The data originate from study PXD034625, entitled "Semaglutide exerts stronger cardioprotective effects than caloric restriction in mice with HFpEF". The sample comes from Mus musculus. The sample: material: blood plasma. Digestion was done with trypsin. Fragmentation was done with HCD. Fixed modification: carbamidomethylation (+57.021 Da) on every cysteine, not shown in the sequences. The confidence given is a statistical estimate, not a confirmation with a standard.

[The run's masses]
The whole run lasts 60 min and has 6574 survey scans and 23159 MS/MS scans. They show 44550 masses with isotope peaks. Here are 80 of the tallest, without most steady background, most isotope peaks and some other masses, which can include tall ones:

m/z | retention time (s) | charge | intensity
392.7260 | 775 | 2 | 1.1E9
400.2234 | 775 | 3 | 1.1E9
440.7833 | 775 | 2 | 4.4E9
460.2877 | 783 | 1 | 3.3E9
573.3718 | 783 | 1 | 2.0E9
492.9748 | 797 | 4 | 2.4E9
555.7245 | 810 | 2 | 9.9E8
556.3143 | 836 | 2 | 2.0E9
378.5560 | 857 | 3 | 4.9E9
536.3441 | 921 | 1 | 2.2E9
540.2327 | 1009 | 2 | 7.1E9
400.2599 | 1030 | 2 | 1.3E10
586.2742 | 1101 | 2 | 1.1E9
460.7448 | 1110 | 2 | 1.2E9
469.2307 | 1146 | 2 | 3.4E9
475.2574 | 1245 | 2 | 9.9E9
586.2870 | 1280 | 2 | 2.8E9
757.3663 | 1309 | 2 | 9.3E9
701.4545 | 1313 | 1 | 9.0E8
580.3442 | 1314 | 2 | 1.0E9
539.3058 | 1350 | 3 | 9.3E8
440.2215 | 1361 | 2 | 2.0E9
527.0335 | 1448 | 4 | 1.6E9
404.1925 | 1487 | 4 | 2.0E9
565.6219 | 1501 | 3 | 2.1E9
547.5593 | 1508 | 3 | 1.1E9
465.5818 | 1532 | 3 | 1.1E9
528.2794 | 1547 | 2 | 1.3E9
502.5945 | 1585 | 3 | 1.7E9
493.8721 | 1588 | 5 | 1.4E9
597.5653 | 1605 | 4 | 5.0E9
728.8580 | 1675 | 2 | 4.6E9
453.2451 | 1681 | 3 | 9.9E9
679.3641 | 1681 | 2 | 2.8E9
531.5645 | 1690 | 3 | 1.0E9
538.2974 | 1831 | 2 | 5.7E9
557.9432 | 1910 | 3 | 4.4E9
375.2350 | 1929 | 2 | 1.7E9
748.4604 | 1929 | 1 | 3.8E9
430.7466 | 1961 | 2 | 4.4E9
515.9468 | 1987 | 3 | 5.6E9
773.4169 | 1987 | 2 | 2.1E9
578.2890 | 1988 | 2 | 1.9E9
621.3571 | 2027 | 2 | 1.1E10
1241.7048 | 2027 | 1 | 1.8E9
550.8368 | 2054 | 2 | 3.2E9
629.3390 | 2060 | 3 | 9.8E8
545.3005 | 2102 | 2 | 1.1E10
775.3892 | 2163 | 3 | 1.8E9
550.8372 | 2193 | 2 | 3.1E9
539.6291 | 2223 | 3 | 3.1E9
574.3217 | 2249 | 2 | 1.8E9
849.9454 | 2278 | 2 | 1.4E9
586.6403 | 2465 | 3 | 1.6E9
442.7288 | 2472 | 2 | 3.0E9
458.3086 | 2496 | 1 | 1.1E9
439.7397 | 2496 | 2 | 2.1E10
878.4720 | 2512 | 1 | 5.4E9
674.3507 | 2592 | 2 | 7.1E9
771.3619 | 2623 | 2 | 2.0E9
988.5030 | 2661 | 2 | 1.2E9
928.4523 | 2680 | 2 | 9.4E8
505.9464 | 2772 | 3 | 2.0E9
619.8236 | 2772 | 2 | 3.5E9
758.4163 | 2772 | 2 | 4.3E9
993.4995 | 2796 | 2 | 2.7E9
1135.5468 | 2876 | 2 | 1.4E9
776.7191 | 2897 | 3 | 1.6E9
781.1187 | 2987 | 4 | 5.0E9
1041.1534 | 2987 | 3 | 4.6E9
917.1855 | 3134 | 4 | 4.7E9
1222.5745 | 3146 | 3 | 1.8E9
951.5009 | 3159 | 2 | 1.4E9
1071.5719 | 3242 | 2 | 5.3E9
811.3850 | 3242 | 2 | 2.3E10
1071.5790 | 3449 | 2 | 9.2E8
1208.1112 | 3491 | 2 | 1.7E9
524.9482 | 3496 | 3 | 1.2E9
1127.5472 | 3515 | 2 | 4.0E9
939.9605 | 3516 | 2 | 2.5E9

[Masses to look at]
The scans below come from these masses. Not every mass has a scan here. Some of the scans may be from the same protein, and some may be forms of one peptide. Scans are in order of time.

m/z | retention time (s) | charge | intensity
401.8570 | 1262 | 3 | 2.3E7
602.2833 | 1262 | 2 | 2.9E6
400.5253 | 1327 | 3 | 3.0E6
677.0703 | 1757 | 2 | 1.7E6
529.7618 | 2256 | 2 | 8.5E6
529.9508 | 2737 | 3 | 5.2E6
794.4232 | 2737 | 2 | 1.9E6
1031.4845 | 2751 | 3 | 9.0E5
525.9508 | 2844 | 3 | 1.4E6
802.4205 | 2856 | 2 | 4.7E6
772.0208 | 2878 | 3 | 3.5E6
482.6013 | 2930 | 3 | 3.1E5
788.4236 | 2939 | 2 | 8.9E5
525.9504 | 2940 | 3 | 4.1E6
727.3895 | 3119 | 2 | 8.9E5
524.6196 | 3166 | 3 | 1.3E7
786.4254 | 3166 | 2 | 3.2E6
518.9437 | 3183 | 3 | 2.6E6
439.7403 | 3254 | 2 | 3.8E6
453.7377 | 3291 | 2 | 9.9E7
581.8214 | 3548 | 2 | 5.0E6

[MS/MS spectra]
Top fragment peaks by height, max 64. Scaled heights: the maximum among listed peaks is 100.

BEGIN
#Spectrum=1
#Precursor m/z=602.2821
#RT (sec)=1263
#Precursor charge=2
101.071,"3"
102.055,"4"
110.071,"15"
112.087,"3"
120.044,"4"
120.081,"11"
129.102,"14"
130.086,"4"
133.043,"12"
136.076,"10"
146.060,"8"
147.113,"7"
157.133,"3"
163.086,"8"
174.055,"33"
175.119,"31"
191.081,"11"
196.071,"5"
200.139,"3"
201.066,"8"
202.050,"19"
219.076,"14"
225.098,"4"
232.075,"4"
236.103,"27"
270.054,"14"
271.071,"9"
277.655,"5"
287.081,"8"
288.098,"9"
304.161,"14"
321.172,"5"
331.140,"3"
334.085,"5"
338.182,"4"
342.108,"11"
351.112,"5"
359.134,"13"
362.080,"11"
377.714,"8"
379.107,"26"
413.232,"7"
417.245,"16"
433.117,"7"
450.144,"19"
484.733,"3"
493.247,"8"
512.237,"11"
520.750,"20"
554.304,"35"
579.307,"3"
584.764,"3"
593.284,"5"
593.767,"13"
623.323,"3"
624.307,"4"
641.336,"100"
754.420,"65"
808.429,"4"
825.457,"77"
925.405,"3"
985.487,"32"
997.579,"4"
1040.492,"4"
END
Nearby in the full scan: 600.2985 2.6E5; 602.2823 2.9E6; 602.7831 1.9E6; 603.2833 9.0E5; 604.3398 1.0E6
Ion assignments:
y1	175.12
y2	304.16
y3	417.25
y4	554.30
y4++	277.66
y5	641.34
y5++	321.17
y6	754.42
y6++	377.71
y7	825.46
y7++	413.23
y8	985.49
y8++	493.25
b2	379.11
b3	450.14
y5-H2O	623.32
y5-NH3	624.31
y7-NH3	808.43
y8-NH3++	484.73
a1	191.08
a2	351.11
precursor-NH3++	593.77
int SH	225.10
int CA	232.08
int LSH	338.18
Imm-E	102.06
Imm-H	110.07
Imm-R-NH3	112.09
Imm-C(cam)	133.04
Peptide: W[Dioxidation]CALSHLER [fairly confident]
Source protein: Serotransferrin (Tf, Q921I1)

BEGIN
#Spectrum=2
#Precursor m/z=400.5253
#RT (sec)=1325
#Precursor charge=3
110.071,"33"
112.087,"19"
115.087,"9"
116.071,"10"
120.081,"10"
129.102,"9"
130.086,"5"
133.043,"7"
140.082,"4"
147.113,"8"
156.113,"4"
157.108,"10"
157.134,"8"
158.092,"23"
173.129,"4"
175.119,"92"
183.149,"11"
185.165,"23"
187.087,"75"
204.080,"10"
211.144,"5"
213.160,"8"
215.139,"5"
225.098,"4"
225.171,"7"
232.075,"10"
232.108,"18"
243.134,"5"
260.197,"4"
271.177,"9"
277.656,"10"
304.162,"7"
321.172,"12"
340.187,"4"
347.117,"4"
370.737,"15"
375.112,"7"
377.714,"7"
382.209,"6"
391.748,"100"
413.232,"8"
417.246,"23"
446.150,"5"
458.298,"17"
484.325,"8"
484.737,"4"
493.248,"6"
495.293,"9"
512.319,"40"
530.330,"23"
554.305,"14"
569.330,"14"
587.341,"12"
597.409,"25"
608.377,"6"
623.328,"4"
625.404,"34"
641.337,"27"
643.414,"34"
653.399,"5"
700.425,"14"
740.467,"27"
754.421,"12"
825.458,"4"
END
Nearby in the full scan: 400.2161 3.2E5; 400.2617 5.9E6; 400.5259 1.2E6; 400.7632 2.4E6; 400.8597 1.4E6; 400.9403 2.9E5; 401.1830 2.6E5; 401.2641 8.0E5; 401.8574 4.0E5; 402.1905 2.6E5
Compared with scan 1, the neutral mass is about 4.00 Da lighter. The peaks in common include scan 1's y4++, y5, y5++, y6, y6++, y7, y7++ and y8++. Moved by the same mass: scan 1's b2 to 375.11, b3 to 446.15.
Ion assignments:
y1	175.12
y2	304.16
y3	417.25
y4	554.31
y4++	277.66
y5	641.34
y5++	321.17
y6	754.42
y6++	377.71
y7	825.46
y7++	413.23
y8++	493.25
b2	375.11
b3	446.15
y1-H2O	157.11
y1-NH3	158.09
y5-H2O	623.33
y8-NH3++	484.74
a1	187.09
a2	347.12
Imm-H	110.07
Imm-R-NH3	112.09
Imm-C(cam)	133.04
Peptide: [Formyl]-WCALSHLER [fairly confident]
Source protein: Serotransferrin (Tf, Q921I1)

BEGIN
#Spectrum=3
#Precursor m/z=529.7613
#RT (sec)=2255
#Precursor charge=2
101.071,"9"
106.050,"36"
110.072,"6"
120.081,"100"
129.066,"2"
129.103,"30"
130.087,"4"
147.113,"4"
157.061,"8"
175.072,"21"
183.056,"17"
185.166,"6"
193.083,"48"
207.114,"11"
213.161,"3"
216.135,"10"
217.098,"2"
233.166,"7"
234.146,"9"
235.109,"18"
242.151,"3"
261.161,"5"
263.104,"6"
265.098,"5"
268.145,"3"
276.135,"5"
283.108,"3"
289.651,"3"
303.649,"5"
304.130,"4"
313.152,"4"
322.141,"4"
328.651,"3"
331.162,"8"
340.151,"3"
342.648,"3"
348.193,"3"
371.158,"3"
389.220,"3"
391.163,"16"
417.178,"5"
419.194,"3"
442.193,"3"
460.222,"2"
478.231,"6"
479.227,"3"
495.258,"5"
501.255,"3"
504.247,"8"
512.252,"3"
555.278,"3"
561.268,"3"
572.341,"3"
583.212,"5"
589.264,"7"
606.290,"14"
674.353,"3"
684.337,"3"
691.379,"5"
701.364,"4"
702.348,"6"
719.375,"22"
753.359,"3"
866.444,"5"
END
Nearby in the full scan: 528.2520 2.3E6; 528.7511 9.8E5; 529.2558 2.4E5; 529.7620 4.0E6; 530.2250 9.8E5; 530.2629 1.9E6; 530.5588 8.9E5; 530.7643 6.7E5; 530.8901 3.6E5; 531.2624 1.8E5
Ion assignments:
y1	106.05
y2	193.08
y3	340.15
b2	216.14
b3	331.16
b4	478.23
b5	606.29
b5++	303.65
b6	719.38
b7	866.44
y2-H2O	175.07
y3-H2O	322.14
b3-H2O	313.15
b4-H2O	460.22
b5-NH3	589.26
b6-H2O	701.36
b6-NH3	702.35
a6	691.38
int FS-CO	207.11
int FS-H2O	217.10
int LF-CO	233.17
int FS	235.11
int QL	242.15
int LF	261.16
int DF	263.10
int FQ	276.14
int LFS	348.19
int FQL	389.22
int DFQ	391.16
int DFQL	504.25
Imm-Q	101.07
Imm-F	120.08
Peptide: SKDFQLFSS [confident]
Source protein: Serotransferrin (Tf, Q921I1)

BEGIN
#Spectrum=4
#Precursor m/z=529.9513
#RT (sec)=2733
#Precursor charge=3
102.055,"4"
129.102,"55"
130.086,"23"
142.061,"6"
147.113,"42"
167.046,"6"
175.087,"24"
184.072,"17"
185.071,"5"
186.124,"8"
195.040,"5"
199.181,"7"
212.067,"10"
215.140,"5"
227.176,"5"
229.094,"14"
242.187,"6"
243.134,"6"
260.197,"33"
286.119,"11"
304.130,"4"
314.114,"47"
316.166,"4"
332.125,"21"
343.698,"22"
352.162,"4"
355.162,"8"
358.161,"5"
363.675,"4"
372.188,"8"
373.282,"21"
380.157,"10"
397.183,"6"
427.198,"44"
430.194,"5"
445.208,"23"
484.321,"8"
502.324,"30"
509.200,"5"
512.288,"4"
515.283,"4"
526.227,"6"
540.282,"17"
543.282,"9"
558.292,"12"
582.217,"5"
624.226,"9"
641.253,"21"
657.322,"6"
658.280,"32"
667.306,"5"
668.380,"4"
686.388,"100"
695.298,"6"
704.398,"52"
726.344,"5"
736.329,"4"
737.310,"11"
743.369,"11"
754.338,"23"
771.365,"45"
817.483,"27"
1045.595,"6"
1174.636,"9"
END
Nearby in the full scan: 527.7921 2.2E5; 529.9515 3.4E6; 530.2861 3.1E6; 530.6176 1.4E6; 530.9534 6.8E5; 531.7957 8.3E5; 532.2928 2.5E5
Ion assignments:
y1	147.11
y2	260.20
y3	373.28
y4	502.32
y5	704.40
y6	817.48
y8	1045.60
y9	1174.64
b2	229.09
b6	658.28
b7	771.37
y1-H2O	129.10
y1-NH3	130.09
y2-H2O	242.19
y5-H2O	686.39
y5-H2O++	343.70
b2-NH3	212.07
b4-NH3	397.18
b5-NH3	526.23
b6-NH3	641.25
b7-NH3	754.34
a7	743.37
int GK	186.12
int LI-CO	199.18
int EI-CO	215.14
int LI	227.18
int EI	243.13
int W[Oxidation]E-CO	304.13
int W[Oxidation]E-H2O	314.11
int IW[Oxidation]	316.17
int W[Oxidation]E	332.13
int EDL	358.16
int IW[Oxidation]E-H2O	427.20
int GKED	430.19
int IW[Oxidation]E	445.21
int LIW[Oxidation]E	558.29
Imm-E	102.06
Peptide: NNGKEDLIW[Oxidation]EILK [fairly confident]
Source protein: Serotransferrin (Tf, Q921I1)

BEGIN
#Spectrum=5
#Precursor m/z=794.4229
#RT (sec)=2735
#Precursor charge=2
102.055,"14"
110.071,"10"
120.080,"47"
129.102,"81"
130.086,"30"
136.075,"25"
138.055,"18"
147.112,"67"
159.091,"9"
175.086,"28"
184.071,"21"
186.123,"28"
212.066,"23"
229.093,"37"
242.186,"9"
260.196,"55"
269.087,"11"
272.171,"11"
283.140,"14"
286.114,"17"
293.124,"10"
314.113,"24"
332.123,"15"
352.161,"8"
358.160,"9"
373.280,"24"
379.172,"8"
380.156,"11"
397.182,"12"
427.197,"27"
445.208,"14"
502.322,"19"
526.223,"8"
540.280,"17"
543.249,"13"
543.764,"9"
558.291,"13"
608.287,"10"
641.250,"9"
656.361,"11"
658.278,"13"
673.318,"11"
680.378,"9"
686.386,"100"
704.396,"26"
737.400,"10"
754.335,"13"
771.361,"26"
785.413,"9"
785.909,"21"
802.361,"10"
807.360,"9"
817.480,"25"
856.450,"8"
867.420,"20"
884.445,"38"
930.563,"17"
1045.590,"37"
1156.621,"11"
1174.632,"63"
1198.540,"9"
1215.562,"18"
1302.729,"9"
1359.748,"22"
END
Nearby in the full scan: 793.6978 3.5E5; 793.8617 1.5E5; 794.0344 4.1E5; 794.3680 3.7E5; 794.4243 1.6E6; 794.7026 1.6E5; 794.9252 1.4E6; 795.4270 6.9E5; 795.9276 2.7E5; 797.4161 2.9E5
Same neutral mass as scan 4, at another charge and at about the same time. Recurring here: that scan's y1, y2, y3, y4, y5, y6, y8 and y9.
Ion assignments:
y1	147.11
y2	260.20
y3	373.28
y4	502.32
y5	704.40
y6	817.48
y7	930.56
y8	1045.59
y9	1174.63
y10	1302.73
y11	1359.75
y11++	680.38
y12++	737.40
b2	229.09
b3	286.11
b5	543.25
b6	658.28
b7	771.36
b8	884.45
b9++	543.76
b10	1215.56
b10++	608.29
y1-H2O	129.10
y1-NH3	130.09
y2-H2O	242.19
y5-H2O	686.39
y9-H2O	1156.62
b2-NH3	212.07
b3-NH3	269.09
b4-NH3	397.18
b5-NH3	526.22
b6-NH3	641.25
b7-NH3	754.34
b8-NH3	867.42
b10-NH3	1198.54
a8	856.45
precursor-H2O++	785.41
precursor-NH3++	785.91
int GK	186.12
int W[Oxidation]E-H2O	314.11
int W[Oxidation]E	332.12
int EDL	358.16
int IW[Oxidation]E-H2O	427.20
int IW[Oxidation]E	445.21
int LIW[Oxidation]E	558.29
Imm-E	102.06
Imm-W	159.09
Peptide: NNGKEDLIW[Oxidation]EILK [fairly confident]
Source protein: Serotransferrin (Tf, Q921I1)

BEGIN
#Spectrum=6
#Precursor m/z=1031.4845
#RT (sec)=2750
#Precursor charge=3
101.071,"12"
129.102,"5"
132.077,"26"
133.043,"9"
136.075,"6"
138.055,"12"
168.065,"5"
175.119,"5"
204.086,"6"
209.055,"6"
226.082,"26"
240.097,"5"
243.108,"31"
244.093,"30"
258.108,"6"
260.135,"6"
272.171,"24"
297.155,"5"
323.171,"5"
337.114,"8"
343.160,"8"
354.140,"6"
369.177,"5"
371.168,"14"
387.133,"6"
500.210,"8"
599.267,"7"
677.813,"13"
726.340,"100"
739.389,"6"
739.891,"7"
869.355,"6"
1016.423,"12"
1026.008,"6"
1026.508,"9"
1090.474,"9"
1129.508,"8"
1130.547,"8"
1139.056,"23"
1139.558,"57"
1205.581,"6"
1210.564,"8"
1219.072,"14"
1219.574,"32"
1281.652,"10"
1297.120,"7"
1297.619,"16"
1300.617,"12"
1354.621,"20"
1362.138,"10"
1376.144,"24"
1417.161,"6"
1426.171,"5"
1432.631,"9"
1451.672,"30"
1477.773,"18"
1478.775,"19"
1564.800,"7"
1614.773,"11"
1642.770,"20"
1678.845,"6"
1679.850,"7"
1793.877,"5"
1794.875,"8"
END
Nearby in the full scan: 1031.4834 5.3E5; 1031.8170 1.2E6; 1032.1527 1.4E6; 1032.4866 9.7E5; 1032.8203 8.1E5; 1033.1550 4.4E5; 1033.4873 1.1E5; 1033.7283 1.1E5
Ion assignments:
y1	175.12
y10	1281.65
y12	1477.77
y12++	739.39
y13	1564.80
y14	1678.85
y15	1793.88
y18++	1026.01
y20++	1139.06
y21++	1219.07
y23++	1297.12
b2	243.11
b3	371.17
b4	500.21
y20-NH3++	1130.55
y21-NH3++	1210.56
y25-NH3++	1417.16
b2-NH3	226.08
b3-NH3	354.14
int IDN	343.16
int CPE	387.13
int PEGSID	599.27
Imm-Q	101.07
Imm-C(cam)	133.04
y12++ isotope	739.89
y18++ isotope	1026.51
y20++ isotope	1139.56
y21++ isotope	1219.57
y23++ isotope	1297.62
y12 isotope	1478.78
y14 isotope	1679.85
y15 isotope	1794.88
Peptide: NQQEGVCPEGSIDNSPVKWCALS[Dehydrated]HLER [doubtful]; NQQEGVCPEGSIDNSPVKWCALSHLE[Dehydrated]R [doubtful]
Positional isomers that this scan does not fully resolve.
Source protein: Serotransferrin (Tf, Q921I1), if the peptide is right

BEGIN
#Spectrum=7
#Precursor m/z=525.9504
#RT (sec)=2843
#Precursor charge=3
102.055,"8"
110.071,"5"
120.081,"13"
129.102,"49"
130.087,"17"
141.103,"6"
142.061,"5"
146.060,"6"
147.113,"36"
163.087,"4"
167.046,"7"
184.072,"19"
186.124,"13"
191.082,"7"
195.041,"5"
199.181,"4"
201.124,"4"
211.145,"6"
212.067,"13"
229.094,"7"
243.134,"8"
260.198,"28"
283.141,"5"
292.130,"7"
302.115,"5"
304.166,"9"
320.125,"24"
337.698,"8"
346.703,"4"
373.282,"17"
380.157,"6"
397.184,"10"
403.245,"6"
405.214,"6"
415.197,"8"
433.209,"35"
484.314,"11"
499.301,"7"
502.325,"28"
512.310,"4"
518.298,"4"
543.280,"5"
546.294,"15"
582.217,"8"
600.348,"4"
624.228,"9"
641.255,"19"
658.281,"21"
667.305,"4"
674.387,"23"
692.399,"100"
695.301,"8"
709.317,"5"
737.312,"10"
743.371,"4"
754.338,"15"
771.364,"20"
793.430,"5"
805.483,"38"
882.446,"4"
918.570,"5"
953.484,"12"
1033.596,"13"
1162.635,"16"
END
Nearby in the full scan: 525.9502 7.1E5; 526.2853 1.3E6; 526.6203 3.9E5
Relative to scan 5, the neutral mass is about 12.00 Da lighter. Shared peaks include that scan's b2, b6, b7, y1, y2, y3 and y4. Moved by the same mass: that scan's y5 to 692.40, y6 to 805.48, y7 to 918.57, y8 to 1033.60, y9 to 1162.64.
Ion assignments:
y1	147.11
y2	260.20
y3	373.28
y4	502.33
y5	692.40
y5++	346.70
y6	805.48
y6++	403.25
y7	918.57
y8	1033.60
y9	1162.64
y11++	674.39
b2	229.09
b6	658.28
b7	771.36
y1-H2O	129.10
y1-NH3	130.09
y4-H2O	484.31
y5-H2O++	337.70
b2-NH3	212.07
b4-NH3	397.18
b6-NH3	641.26
b7-NH3	754.34
a7	743.37
int GK	186.12
int EI	243.13
int W[Trp->Kynurenin]E-CO	292.13
int W[Trp->Kynurenin]E-H2O	302.12
int IW[Trp->Kynurenin]	304.17
int W[Trp->Kynurenin]E	320.13
int IW[Trp->Kynurenin]E-H2O	415.20
int IW[Trp->Kynurenin]E	433.21
int LIW[Trp->Kynurenin]E	546.29
Imm-E	102.06
Peptide: NNGKEDLIW[Trp->Kynurenin]EILK [fairly confident]
Source protein: Serotransferrin (Tf, Q921I1)

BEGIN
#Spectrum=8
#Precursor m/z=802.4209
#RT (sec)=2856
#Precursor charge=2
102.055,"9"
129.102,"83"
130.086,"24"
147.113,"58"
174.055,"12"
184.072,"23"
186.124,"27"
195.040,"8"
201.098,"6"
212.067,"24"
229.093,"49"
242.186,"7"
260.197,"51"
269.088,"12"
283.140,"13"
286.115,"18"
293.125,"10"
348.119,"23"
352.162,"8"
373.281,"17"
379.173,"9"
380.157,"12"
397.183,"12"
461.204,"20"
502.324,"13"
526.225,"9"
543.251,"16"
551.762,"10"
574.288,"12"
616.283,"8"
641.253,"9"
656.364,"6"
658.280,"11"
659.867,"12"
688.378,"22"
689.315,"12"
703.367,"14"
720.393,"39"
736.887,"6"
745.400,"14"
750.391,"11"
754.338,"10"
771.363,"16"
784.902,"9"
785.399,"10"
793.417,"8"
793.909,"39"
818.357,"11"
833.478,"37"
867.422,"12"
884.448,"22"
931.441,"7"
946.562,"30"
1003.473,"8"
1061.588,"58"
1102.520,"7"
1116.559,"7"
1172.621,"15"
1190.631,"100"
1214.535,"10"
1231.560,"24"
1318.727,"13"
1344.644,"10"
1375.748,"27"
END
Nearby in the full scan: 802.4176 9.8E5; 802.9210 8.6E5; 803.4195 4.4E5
Relative to scan 4, the neutral mass is about 16.00 Da heavier. Recurring here: that scan's b2, b6, b7, y1, y2, y3 and y4. Shifted by that mass: scan 4's y5 to 720.39, y6 to 833.48, y8 to 1061.59, y9 to 1190.63.
Ion assignments:
y1	147.11
y2	260.20
y3	373.28
y4	502.32
y5	720.39
y6	833.48
y7	946.56
y8	1061.59
y9	1190.63
y10	1318.73
y10++	659.87
y11	1375.75
y11++	688.38
y12++	745.40
b2	229.09
b3	286.12
b5	543.25
b6	658.28
b7	771.36
b8	884.45
b9	1102.52
b9++	551.76
b10	1231.56
b10++	616.28
b11	1344.64
y1-H2O	129.10
y1-NH3	130.09
y2-H2O	242.19
y5-NH3	703.37
y9-H2O	1172.62
y12-NH3++	736.89
b2-NH3	212.07
b3-NH3	269.09
b4-NH3	397.18
b5-NH3	526.23
b6-NH3	641.25
b7-NH3	754.34
b8-NH3	867.42
b10-NH3	1214.54
a2	201.10
precursor-H2O++	793.42
precursor-NH3++	793.91
int GK	186.12
int W[Dioxidation]E	348.12
int IW[Dioxidation]E	461.20
int LIW[Dioxidation]E	574.29
Imm-E	102.06
Peptide: NNGKEDLIW[Dioxidation]EILK [fairly confident]
Source protein: Serotransferrin (Tf, Q921I1)

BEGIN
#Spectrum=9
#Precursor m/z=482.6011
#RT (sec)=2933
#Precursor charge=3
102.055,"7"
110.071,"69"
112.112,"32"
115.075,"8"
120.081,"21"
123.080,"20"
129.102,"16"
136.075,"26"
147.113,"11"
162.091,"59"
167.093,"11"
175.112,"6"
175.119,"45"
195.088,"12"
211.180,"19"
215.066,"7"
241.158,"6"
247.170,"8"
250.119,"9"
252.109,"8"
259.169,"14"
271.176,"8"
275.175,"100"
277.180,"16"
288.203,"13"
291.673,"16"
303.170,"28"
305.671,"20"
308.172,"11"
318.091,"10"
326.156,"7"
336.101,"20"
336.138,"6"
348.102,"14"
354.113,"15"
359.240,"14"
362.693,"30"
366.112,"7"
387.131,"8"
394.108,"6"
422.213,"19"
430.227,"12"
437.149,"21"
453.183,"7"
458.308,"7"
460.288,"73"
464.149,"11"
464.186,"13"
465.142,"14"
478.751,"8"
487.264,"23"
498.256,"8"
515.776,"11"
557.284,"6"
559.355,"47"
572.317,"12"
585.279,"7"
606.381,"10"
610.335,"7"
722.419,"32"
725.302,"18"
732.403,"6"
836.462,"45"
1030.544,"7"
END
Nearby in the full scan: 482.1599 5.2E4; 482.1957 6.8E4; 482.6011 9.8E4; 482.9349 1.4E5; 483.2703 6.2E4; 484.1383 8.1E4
Ion assignments:
y1	175.12
y2	288.20
y3	359.24
y4	460.29
y5	559.36
y6	722.42
y7	836.46
y8++	487.26
y9	1030.54
y9++	515.78
y10++	572.32
b2	303.17
b5	610.34
b5++	305.67
b6++	362.69
y2-NH3	271.18
y8-NH3++	478.75
a1	112.11
a2	275.18
int GH-CO	167.09
int GH	195.09
int HN	252.11
int LGH	308.17
int LGHN	422.21
Imm-H	110.07
Imm-Y	136.08
Peptide: [Delta:H(2)C(2)]-LYLGHNYVTAIR [fairly confident]
Source protein: Serotransferrin (Tf, Q921I1)

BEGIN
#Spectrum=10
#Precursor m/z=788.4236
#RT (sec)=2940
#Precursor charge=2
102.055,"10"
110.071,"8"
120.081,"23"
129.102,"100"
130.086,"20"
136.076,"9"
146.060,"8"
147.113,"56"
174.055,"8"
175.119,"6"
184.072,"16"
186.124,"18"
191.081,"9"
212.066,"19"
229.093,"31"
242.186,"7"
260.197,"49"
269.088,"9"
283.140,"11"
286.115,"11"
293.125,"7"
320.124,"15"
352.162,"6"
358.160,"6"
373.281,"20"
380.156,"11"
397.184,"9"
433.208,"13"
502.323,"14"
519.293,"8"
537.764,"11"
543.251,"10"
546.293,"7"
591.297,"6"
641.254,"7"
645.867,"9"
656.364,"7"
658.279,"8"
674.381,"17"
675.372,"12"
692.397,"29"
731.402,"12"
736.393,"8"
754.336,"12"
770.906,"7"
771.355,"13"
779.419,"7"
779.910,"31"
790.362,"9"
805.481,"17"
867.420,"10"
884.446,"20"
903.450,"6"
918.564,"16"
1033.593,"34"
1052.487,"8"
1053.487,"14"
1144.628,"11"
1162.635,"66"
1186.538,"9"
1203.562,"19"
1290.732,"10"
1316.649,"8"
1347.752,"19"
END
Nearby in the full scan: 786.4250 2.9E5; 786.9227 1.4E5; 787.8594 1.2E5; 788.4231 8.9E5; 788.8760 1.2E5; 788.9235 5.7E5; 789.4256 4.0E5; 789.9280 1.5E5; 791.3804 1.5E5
Same neutral mass as scan 7, at another charge, but 2 min later. Recurring here: scan 7's y3, y4, y5, y6, y7, y8, y9 and y11++.
Ion assignments:
y1	147.11
y2	260.20
y3	373.28
y4	502.32
y5	692.40
y6	805.48
y7	918.56
y8	1033.59
y9	1162.64
y10	1290.73
y10++	645.87
y11	1347.75
y11++	674.38
y12++	731.40
b2	229.09
b3	286.12
b5	543.25
b6	658.28
b8	884.45
b9++	537.76
b10	1203.56
b11	1316.65
y1-H2O	129.10
y1-NH3	130.09
y2-H2O	242.19
y5-NH3	675.37
y9-H2O	1144.63
b2-NH3	212.07
b3-NH3	269.09
b4-NH3	397.18
b6-NH3	641.25
b7-NH3	754.34
b8-NH3	867.42
b10-NH3	1186.54
precursor-H2O++	779.42
precursor-NH3++	779.91
int GK	186.12
int W[Trp->Kynurenin]E	320.12
int EDL	358.16
int IW[Trp->Kynurenin]E	433.21
int LIW[Trp->Kynurenin]E	546.29
Imm-E	102.06
Peptide: NNGKEDLIW[Trp->Kynurenin]EILK [fairly confident]
Source protein: Serotransferrin (Tf, Q921I1)

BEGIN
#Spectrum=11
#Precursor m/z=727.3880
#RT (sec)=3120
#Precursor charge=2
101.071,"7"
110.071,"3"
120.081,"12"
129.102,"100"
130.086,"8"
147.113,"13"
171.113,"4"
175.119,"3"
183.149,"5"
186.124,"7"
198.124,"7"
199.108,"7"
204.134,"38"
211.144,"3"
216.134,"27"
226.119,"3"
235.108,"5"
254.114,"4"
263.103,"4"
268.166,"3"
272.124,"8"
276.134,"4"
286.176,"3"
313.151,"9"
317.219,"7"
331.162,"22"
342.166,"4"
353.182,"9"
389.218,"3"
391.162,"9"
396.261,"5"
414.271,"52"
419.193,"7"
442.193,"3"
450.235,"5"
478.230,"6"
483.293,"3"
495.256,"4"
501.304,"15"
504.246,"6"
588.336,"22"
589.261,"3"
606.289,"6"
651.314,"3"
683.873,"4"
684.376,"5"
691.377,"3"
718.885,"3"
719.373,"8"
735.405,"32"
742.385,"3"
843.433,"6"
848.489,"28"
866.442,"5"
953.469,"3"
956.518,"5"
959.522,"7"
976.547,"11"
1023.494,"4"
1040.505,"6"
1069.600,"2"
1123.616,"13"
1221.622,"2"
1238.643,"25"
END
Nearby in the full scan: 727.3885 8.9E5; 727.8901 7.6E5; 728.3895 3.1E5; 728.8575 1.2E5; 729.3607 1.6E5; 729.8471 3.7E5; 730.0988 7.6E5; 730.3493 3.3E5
Compared with scan 3, the neutral mass is about 395.25 Da heavier. Shared peaks include scan 3's b2, b3, b4, b5, b6 and b7. Shifted by that mass: scan 3's y1 to 501.30 (y5 here), y2 to 588.34 (y6 here), y3 to 735.41 (y7 here).
Ion assignments:
y1	147.11
y2	204.13
y3	317.22
y4	414.27
y5	501.30
y6	588.34
y7	735.41
y8	848.49
y9	976.55
y10	1123.62
y11	1238.64
y12++	683.87
b2	216.13
b3	331.16
b4	478.23
b5	606.29
b6	719.37
b7	866.44
b8	953.47
b9	1040.51
y1-H2O	129.10
y1-NH3	130.09
y2-H2O	186.12
y4-H2O	396.26
y5-H2O	483.29
y9-NH3	959.52
y11-NH3	1221.62
b2-H2O	198.12
b2-NH3	199.11
b3-H2O	313.15
b5-NH3	589.26
a4	450.24
a6	691.38
int LG	171.11
int PL-CO	183.15
int PL	211.14
int FS	235.11
int SSP-H2O	254.11
int DF	263.10
int PLG	268.17
int SSP	272.12
int FQ	276.13
int FQL	389.22
int DFQ	391.16
int FSSP	419.19
int DFQL	504.25
Imm-Q	101.07
Imm-F	120.08
y12++ isotope	684.38
Peptide: SKDFQLFSSPLGK [confident]
Source protein: Serotransferrin (Tf, Q921I1)

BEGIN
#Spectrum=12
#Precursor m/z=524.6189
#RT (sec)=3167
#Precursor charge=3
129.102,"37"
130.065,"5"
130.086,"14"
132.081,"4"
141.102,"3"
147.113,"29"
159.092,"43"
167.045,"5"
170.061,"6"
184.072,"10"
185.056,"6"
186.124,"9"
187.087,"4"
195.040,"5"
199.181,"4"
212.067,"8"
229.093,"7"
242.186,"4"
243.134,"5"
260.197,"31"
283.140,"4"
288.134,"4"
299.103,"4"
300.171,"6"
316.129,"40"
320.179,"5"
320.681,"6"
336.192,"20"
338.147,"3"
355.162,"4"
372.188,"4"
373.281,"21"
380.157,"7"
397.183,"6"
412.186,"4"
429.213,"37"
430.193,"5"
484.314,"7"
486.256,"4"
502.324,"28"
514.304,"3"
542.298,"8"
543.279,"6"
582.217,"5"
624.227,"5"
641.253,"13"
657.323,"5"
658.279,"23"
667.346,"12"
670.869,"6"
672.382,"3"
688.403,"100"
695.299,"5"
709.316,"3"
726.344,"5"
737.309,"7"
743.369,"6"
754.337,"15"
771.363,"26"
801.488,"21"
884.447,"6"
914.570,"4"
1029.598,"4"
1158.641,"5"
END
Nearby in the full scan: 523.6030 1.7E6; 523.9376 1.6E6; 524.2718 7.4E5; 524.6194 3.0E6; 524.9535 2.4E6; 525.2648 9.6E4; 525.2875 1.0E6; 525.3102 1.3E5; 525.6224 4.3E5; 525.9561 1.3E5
Compared with scan 7, this peptide measures about 3.99 Da lighter. The peaks in common include that scan's b2, b6, b7, y1, y2, y3 and y4. Shifted by that mass: that scan's y5 to 688.40, y6 to 801.49, y7 to 914.57, y8 to 1029.60, y9 to 1158.64.
Ion assignments:
y1	147.11
y2	260.20
y3	373.28
y4	502.32
y5	688.40
y6	801.49
y7	914.57
y8	1029.60
y9	1158.64
y11++	672.38
b2	229.09
b6	658.28
b7	771.36
b8	884.45
y1-H2O	129.10
y1-NH3	130.09
y2-H2O	242.19
y4-H2O	484.31
y5-NH3++	336.19
b2-NH3	212.07
b4-NH3	397.18
b6-NH3	641.25
b7-NH3	754.34
a7	743.37
int GK	186.12
int EI	243.13
int WE-CO	288.13
int IW	300.17
int WE	316.13
int IWE	429.21
int GKED	430.19
int KEDL	486.26
int LIWE	542.30
Imm-W	159.09
Peptide: NNGKEDLIWEILK [confident]
Source protein: Serotransferrin (Tf, Q921I1)

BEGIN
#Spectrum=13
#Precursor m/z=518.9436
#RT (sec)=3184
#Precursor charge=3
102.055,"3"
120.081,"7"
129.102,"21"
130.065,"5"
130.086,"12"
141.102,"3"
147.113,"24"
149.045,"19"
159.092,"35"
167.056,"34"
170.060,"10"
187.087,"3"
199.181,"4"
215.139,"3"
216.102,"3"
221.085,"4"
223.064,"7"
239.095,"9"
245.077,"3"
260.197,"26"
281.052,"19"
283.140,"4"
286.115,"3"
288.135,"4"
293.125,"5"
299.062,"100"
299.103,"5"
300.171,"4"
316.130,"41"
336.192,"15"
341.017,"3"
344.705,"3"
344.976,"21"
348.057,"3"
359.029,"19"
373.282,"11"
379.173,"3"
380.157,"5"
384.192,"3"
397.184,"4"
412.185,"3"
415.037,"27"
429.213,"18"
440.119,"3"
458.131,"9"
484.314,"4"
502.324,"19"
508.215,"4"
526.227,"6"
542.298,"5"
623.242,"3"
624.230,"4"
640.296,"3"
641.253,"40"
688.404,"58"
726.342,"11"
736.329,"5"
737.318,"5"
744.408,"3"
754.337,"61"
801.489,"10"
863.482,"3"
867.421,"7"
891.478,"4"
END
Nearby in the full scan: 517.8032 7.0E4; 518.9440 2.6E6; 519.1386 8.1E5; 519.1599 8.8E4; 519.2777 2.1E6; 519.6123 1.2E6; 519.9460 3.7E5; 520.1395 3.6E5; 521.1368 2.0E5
Ion assignments:
y1	147.11
y2	260.20
y3	373.28
y4	502.32
y5	688.40
y5++	344.71
y6	801.49
b4	397.18
b5	526.23
b6	641.25
b7	754.34
b8	867.42
y1-H2O	129.10
y1-NH3	130.09
y4-H2O	484.31
y5-NH3++	336.19
b4-H2O	379.17
b4-NH3	380.16
b5-H2O	508.22
b6-H2O	623.24
b6-NH3	624.23
b7-H2O	736.33
b7-NH3	737.32
a7	726.34
int ED	245.08
int WE-CO	288.14
int IW	300.17
int WE	316.13
int IWE	429.21
int LIWE	542.30
Imm-E	102.06
Imm-W	159.09
Peptide: N[Ammonia-loss]NGKEDLIWEILK [doubtful]; NN[Ammonia-loss]GKEDLIWEILK [doubtful]
Positional isomers that this scan does not fully resolve.
Source protein: Serotransferrin (Tf, Q921I1), if the peptide is right

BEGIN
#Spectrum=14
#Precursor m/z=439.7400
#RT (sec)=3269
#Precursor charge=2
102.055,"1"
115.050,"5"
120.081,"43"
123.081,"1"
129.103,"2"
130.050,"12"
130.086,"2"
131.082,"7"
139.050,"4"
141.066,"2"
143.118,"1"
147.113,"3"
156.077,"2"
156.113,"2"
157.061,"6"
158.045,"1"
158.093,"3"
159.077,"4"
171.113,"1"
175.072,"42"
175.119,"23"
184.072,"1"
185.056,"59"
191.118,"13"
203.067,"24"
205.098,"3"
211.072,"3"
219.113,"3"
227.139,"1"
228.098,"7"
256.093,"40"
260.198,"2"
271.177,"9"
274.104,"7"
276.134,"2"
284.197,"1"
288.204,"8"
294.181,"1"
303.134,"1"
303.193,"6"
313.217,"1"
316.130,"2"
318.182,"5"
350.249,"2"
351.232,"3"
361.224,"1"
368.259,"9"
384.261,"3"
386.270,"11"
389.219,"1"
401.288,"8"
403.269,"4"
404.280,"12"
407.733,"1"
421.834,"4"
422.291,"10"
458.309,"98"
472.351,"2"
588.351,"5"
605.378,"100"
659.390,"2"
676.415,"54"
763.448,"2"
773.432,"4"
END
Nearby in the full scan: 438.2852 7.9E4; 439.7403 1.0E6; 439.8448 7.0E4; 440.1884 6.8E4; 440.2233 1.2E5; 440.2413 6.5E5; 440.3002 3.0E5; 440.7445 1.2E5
Ion assignments:
y1	175.12
y2	288.20
y3	401.29
y4	458.31
y5	605.38
y5++	303.19
y6	676.42
y7	763.45
b2	203.07
b3	274.10
y1-NH3	158.09
y2-NH3	271.18
y3-NH3	384.26
y5-NH3	588.35
y6-NH3	659.39
b2-H2O	185.06
b3-H2O	256.09
a2	175.07
int SA-CO	131.08
int SA-H2O	141.07
int GL-CO	143.12
int SA	159.08
int GL	171.11
int AF-CO	191.12
int FG	205.10
int AF	219.11
int AFG	276.13
int GLL	284.20
int FGL	318.18
int AFGL	389.22
Imm-F	120.08
Peptide: DSAFGLLR [confident]
Source protein: Serotransferrin (Tf, Q921I1)

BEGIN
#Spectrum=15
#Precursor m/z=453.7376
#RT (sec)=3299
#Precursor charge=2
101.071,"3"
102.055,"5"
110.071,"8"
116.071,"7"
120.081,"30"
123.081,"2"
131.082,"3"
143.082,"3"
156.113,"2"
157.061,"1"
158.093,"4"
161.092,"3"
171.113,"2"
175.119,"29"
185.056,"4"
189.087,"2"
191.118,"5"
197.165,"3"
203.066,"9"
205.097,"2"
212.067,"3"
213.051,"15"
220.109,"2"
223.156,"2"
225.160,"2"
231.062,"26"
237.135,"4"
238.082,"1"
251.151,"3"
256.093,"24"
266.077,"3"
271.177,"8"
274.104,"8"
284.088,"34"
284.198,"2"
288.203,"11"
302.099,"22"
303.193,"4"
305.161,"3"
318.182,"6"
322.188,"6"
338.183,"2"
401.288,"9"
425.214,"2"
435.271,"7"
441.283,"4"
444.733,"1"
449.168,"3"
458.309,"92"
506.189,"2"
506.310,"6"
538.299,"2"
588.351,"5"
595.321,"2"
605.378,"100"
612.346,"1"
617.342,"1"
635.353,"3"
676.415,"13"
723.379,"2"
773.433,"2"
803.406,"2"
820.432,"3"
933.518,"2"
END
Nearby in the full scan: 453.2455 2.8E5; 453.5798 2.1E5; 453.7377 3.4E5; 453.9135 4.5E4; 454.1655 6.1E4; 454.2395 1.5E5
Compared with scan 14, this peptide measures about 28.00 Da heavier. Recurring here: scan 14's y1, y2, y3, y4, y5, y5++ and y6. Moved by the same mass: that scan's b2 to 231.06, b3 to 302.10.
Ion assignments:
y1	175.12
y2	288.20
y3	401.29
y4	458.31
y5	605.38
y5++	303.19
y6	676.42
b2	231.06
b3	302.10
b4	449.17
b5	506.19
y1-NH3	158.09
y2-NH3	271.18
y4-NH3	441.28
y5-NH3	588.35
b2-H2O	213.05
b3-H2O	284.09
a2	203.07
a3	274.10
precursor-H2O++	444.73
int GL	171.11
int FG	205.10
int GLL	284.20
int FGL	318.18
Imm-F	120.08
Peptide: [Formyl]-DSAFGLLR [tentative]; DS[Formyl]AFGLLR [doubtful]
Positional isomers that this scan does not fully resolve.
Source protein: Serotransferrin (Tf, Q921I1)

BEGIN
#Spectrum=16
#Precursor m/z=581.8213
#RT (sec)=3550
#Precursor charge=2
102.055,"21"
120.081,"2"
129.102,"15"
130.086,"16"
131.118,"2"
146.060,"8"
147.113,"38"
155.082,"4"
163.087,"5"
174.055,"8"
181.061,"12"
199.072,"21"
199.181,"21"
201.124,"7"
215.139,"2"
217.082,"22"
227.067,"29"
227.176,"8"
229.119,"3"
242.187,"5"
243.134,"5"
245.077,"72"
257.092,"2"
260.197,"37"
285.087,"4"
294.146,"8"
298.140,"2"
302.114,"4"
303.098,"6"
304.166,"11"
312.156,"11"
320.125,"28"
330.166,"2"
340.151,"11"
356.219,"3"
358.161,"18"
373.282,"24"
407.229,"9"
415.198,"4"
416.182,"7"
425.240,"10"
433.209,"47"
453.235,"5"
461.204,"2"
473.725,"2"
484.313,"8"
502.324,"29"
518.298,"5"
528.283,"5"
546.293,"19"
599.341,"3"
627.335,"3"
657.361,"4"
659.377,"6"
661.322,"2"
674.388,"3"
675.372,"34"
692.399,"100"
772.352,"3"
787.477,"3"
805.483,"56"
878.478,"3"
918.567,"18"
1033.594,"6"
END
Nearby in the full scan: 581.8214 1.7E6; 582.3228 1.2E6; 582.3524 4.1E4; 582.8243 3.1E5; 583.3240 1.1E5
Compared with scan 7, the neutral mass is about 413.20 Da lighter. Shared peaks include scan 7's y1, y2, y3, y4, y5, y6, y7 and y8. Shifted by that mass: scan 7's b6 to 245.08 (b2 here), b7 to 358.16 (b3 here).
Ion assignments:
y1	147.11
y2	260.20
y3	373.28
y4	502.32
y5	692.40
y6	805.48
y7	918.57
y8	1033.59
b2	245.08
b3	358.16
b5	661.32
y1-H2O	129.10
y1-NH3	130.09
y2-H2O	242.19
y4-H2O	484.31
y5-H2O	674.39
y5-NH3	675.37
y6-H2O	787.48
b2-H2O	227.07
b3-H2O	340.15
b4-H2O	453.24
b6-H2O	772.35
a1	102.06
a2	217.08
a3	330.17
int LI-CO	199.18
int DL-CO	201.12
int EI-CO	215.14
int LI	227.18
int DL	229.12
int EI	243.13
int W[Trp->Kynurenin]E-H2O	302.11
int IW[Trp->Kynurenin]	304.17
int W[Trp->Kynurenin]E	320.13
int EIL	356.22
int IW[Trp->Kynurenin]E-H2O	415.20
int IW[Trp->Kynurenin]E	433.21
int LIW[Trp->Kynurenin]E	546.29
Peptide: EDLIW[Trp->Kynurenin]EILK [fairly confident]
Source protein: Serotransferrin (Tf, Q921I1)

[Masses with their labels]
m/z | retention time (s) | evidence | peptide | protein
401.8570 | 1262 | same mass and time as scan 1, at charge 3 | W[Dioxidation]CALSHLER | Tf
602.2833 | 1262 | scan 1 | W[Dioxidation]CALSHLER | Tf
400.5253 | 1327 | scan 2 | [Formyl]-WCALSHLER | Tf
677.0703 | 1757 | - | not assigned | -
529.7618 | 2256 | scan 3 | SKDFQLFSS | Tf
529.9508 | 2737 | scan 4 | NNGKEDLIW[Oxidation]EILK | Tf
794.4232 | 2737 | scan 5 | NNGKEDLIW[Oxidation]EILK | Tf
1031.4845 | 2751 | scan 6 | NQQEGVCPEGSIDNSPVKWCALS[Dehydrated]HLER (only a guess) | Tf, if the peptide is right
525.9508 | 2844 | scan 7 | NNGKEDLIW[Trp->Kynurenin]EILK | Tf
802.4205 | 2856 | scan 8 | NNGKEDLIW[Dioxidation]EILK | Tf
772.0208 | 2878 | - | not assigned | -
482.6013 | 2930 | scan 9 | [Delta:H(2)C(2)]-LYLGHNYVTAIR | Tf
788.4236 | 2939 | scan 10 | NNGKEDLIW[Trp->Kynurenin]EILK | Tf
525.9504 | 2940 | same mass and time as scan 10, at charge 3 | NNGKEDLIW[Trp->Kynurenin]EILK | Tf
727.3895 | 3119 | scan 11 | SKDFQLFSSPLGK | Tf
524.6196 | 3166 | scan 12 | NNGKEDLIWEILK | Tf
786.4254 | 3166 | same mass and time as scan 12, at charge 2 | NNGKEDLIWEILK | Tf
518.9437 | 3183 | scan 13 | N[Ammonia-loss]NGKEDLIWEILK (only a guess) | Tf, if the peptide is right
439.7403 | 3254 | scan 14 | DSAFGLLR | Tf
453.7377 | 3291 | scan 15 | [Formyl]-DSAFGLLR (site uncertain) | Tf
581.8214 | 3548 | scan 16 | EDLIW[Trp->Kynurenin]EILK | Tf

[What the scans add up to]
- Scans 1, 2, 3, 4, 5, 7, 8, 9, 10, 11, 12, 14, 15 and 16: 7 peptides of Serotransferrin (Tf, Q921I1). These scans cover residues 275-287, 298-310, 316-323, 332-343 and 362-370 of its 697 residues. Scans 6 and 13 may belong here too.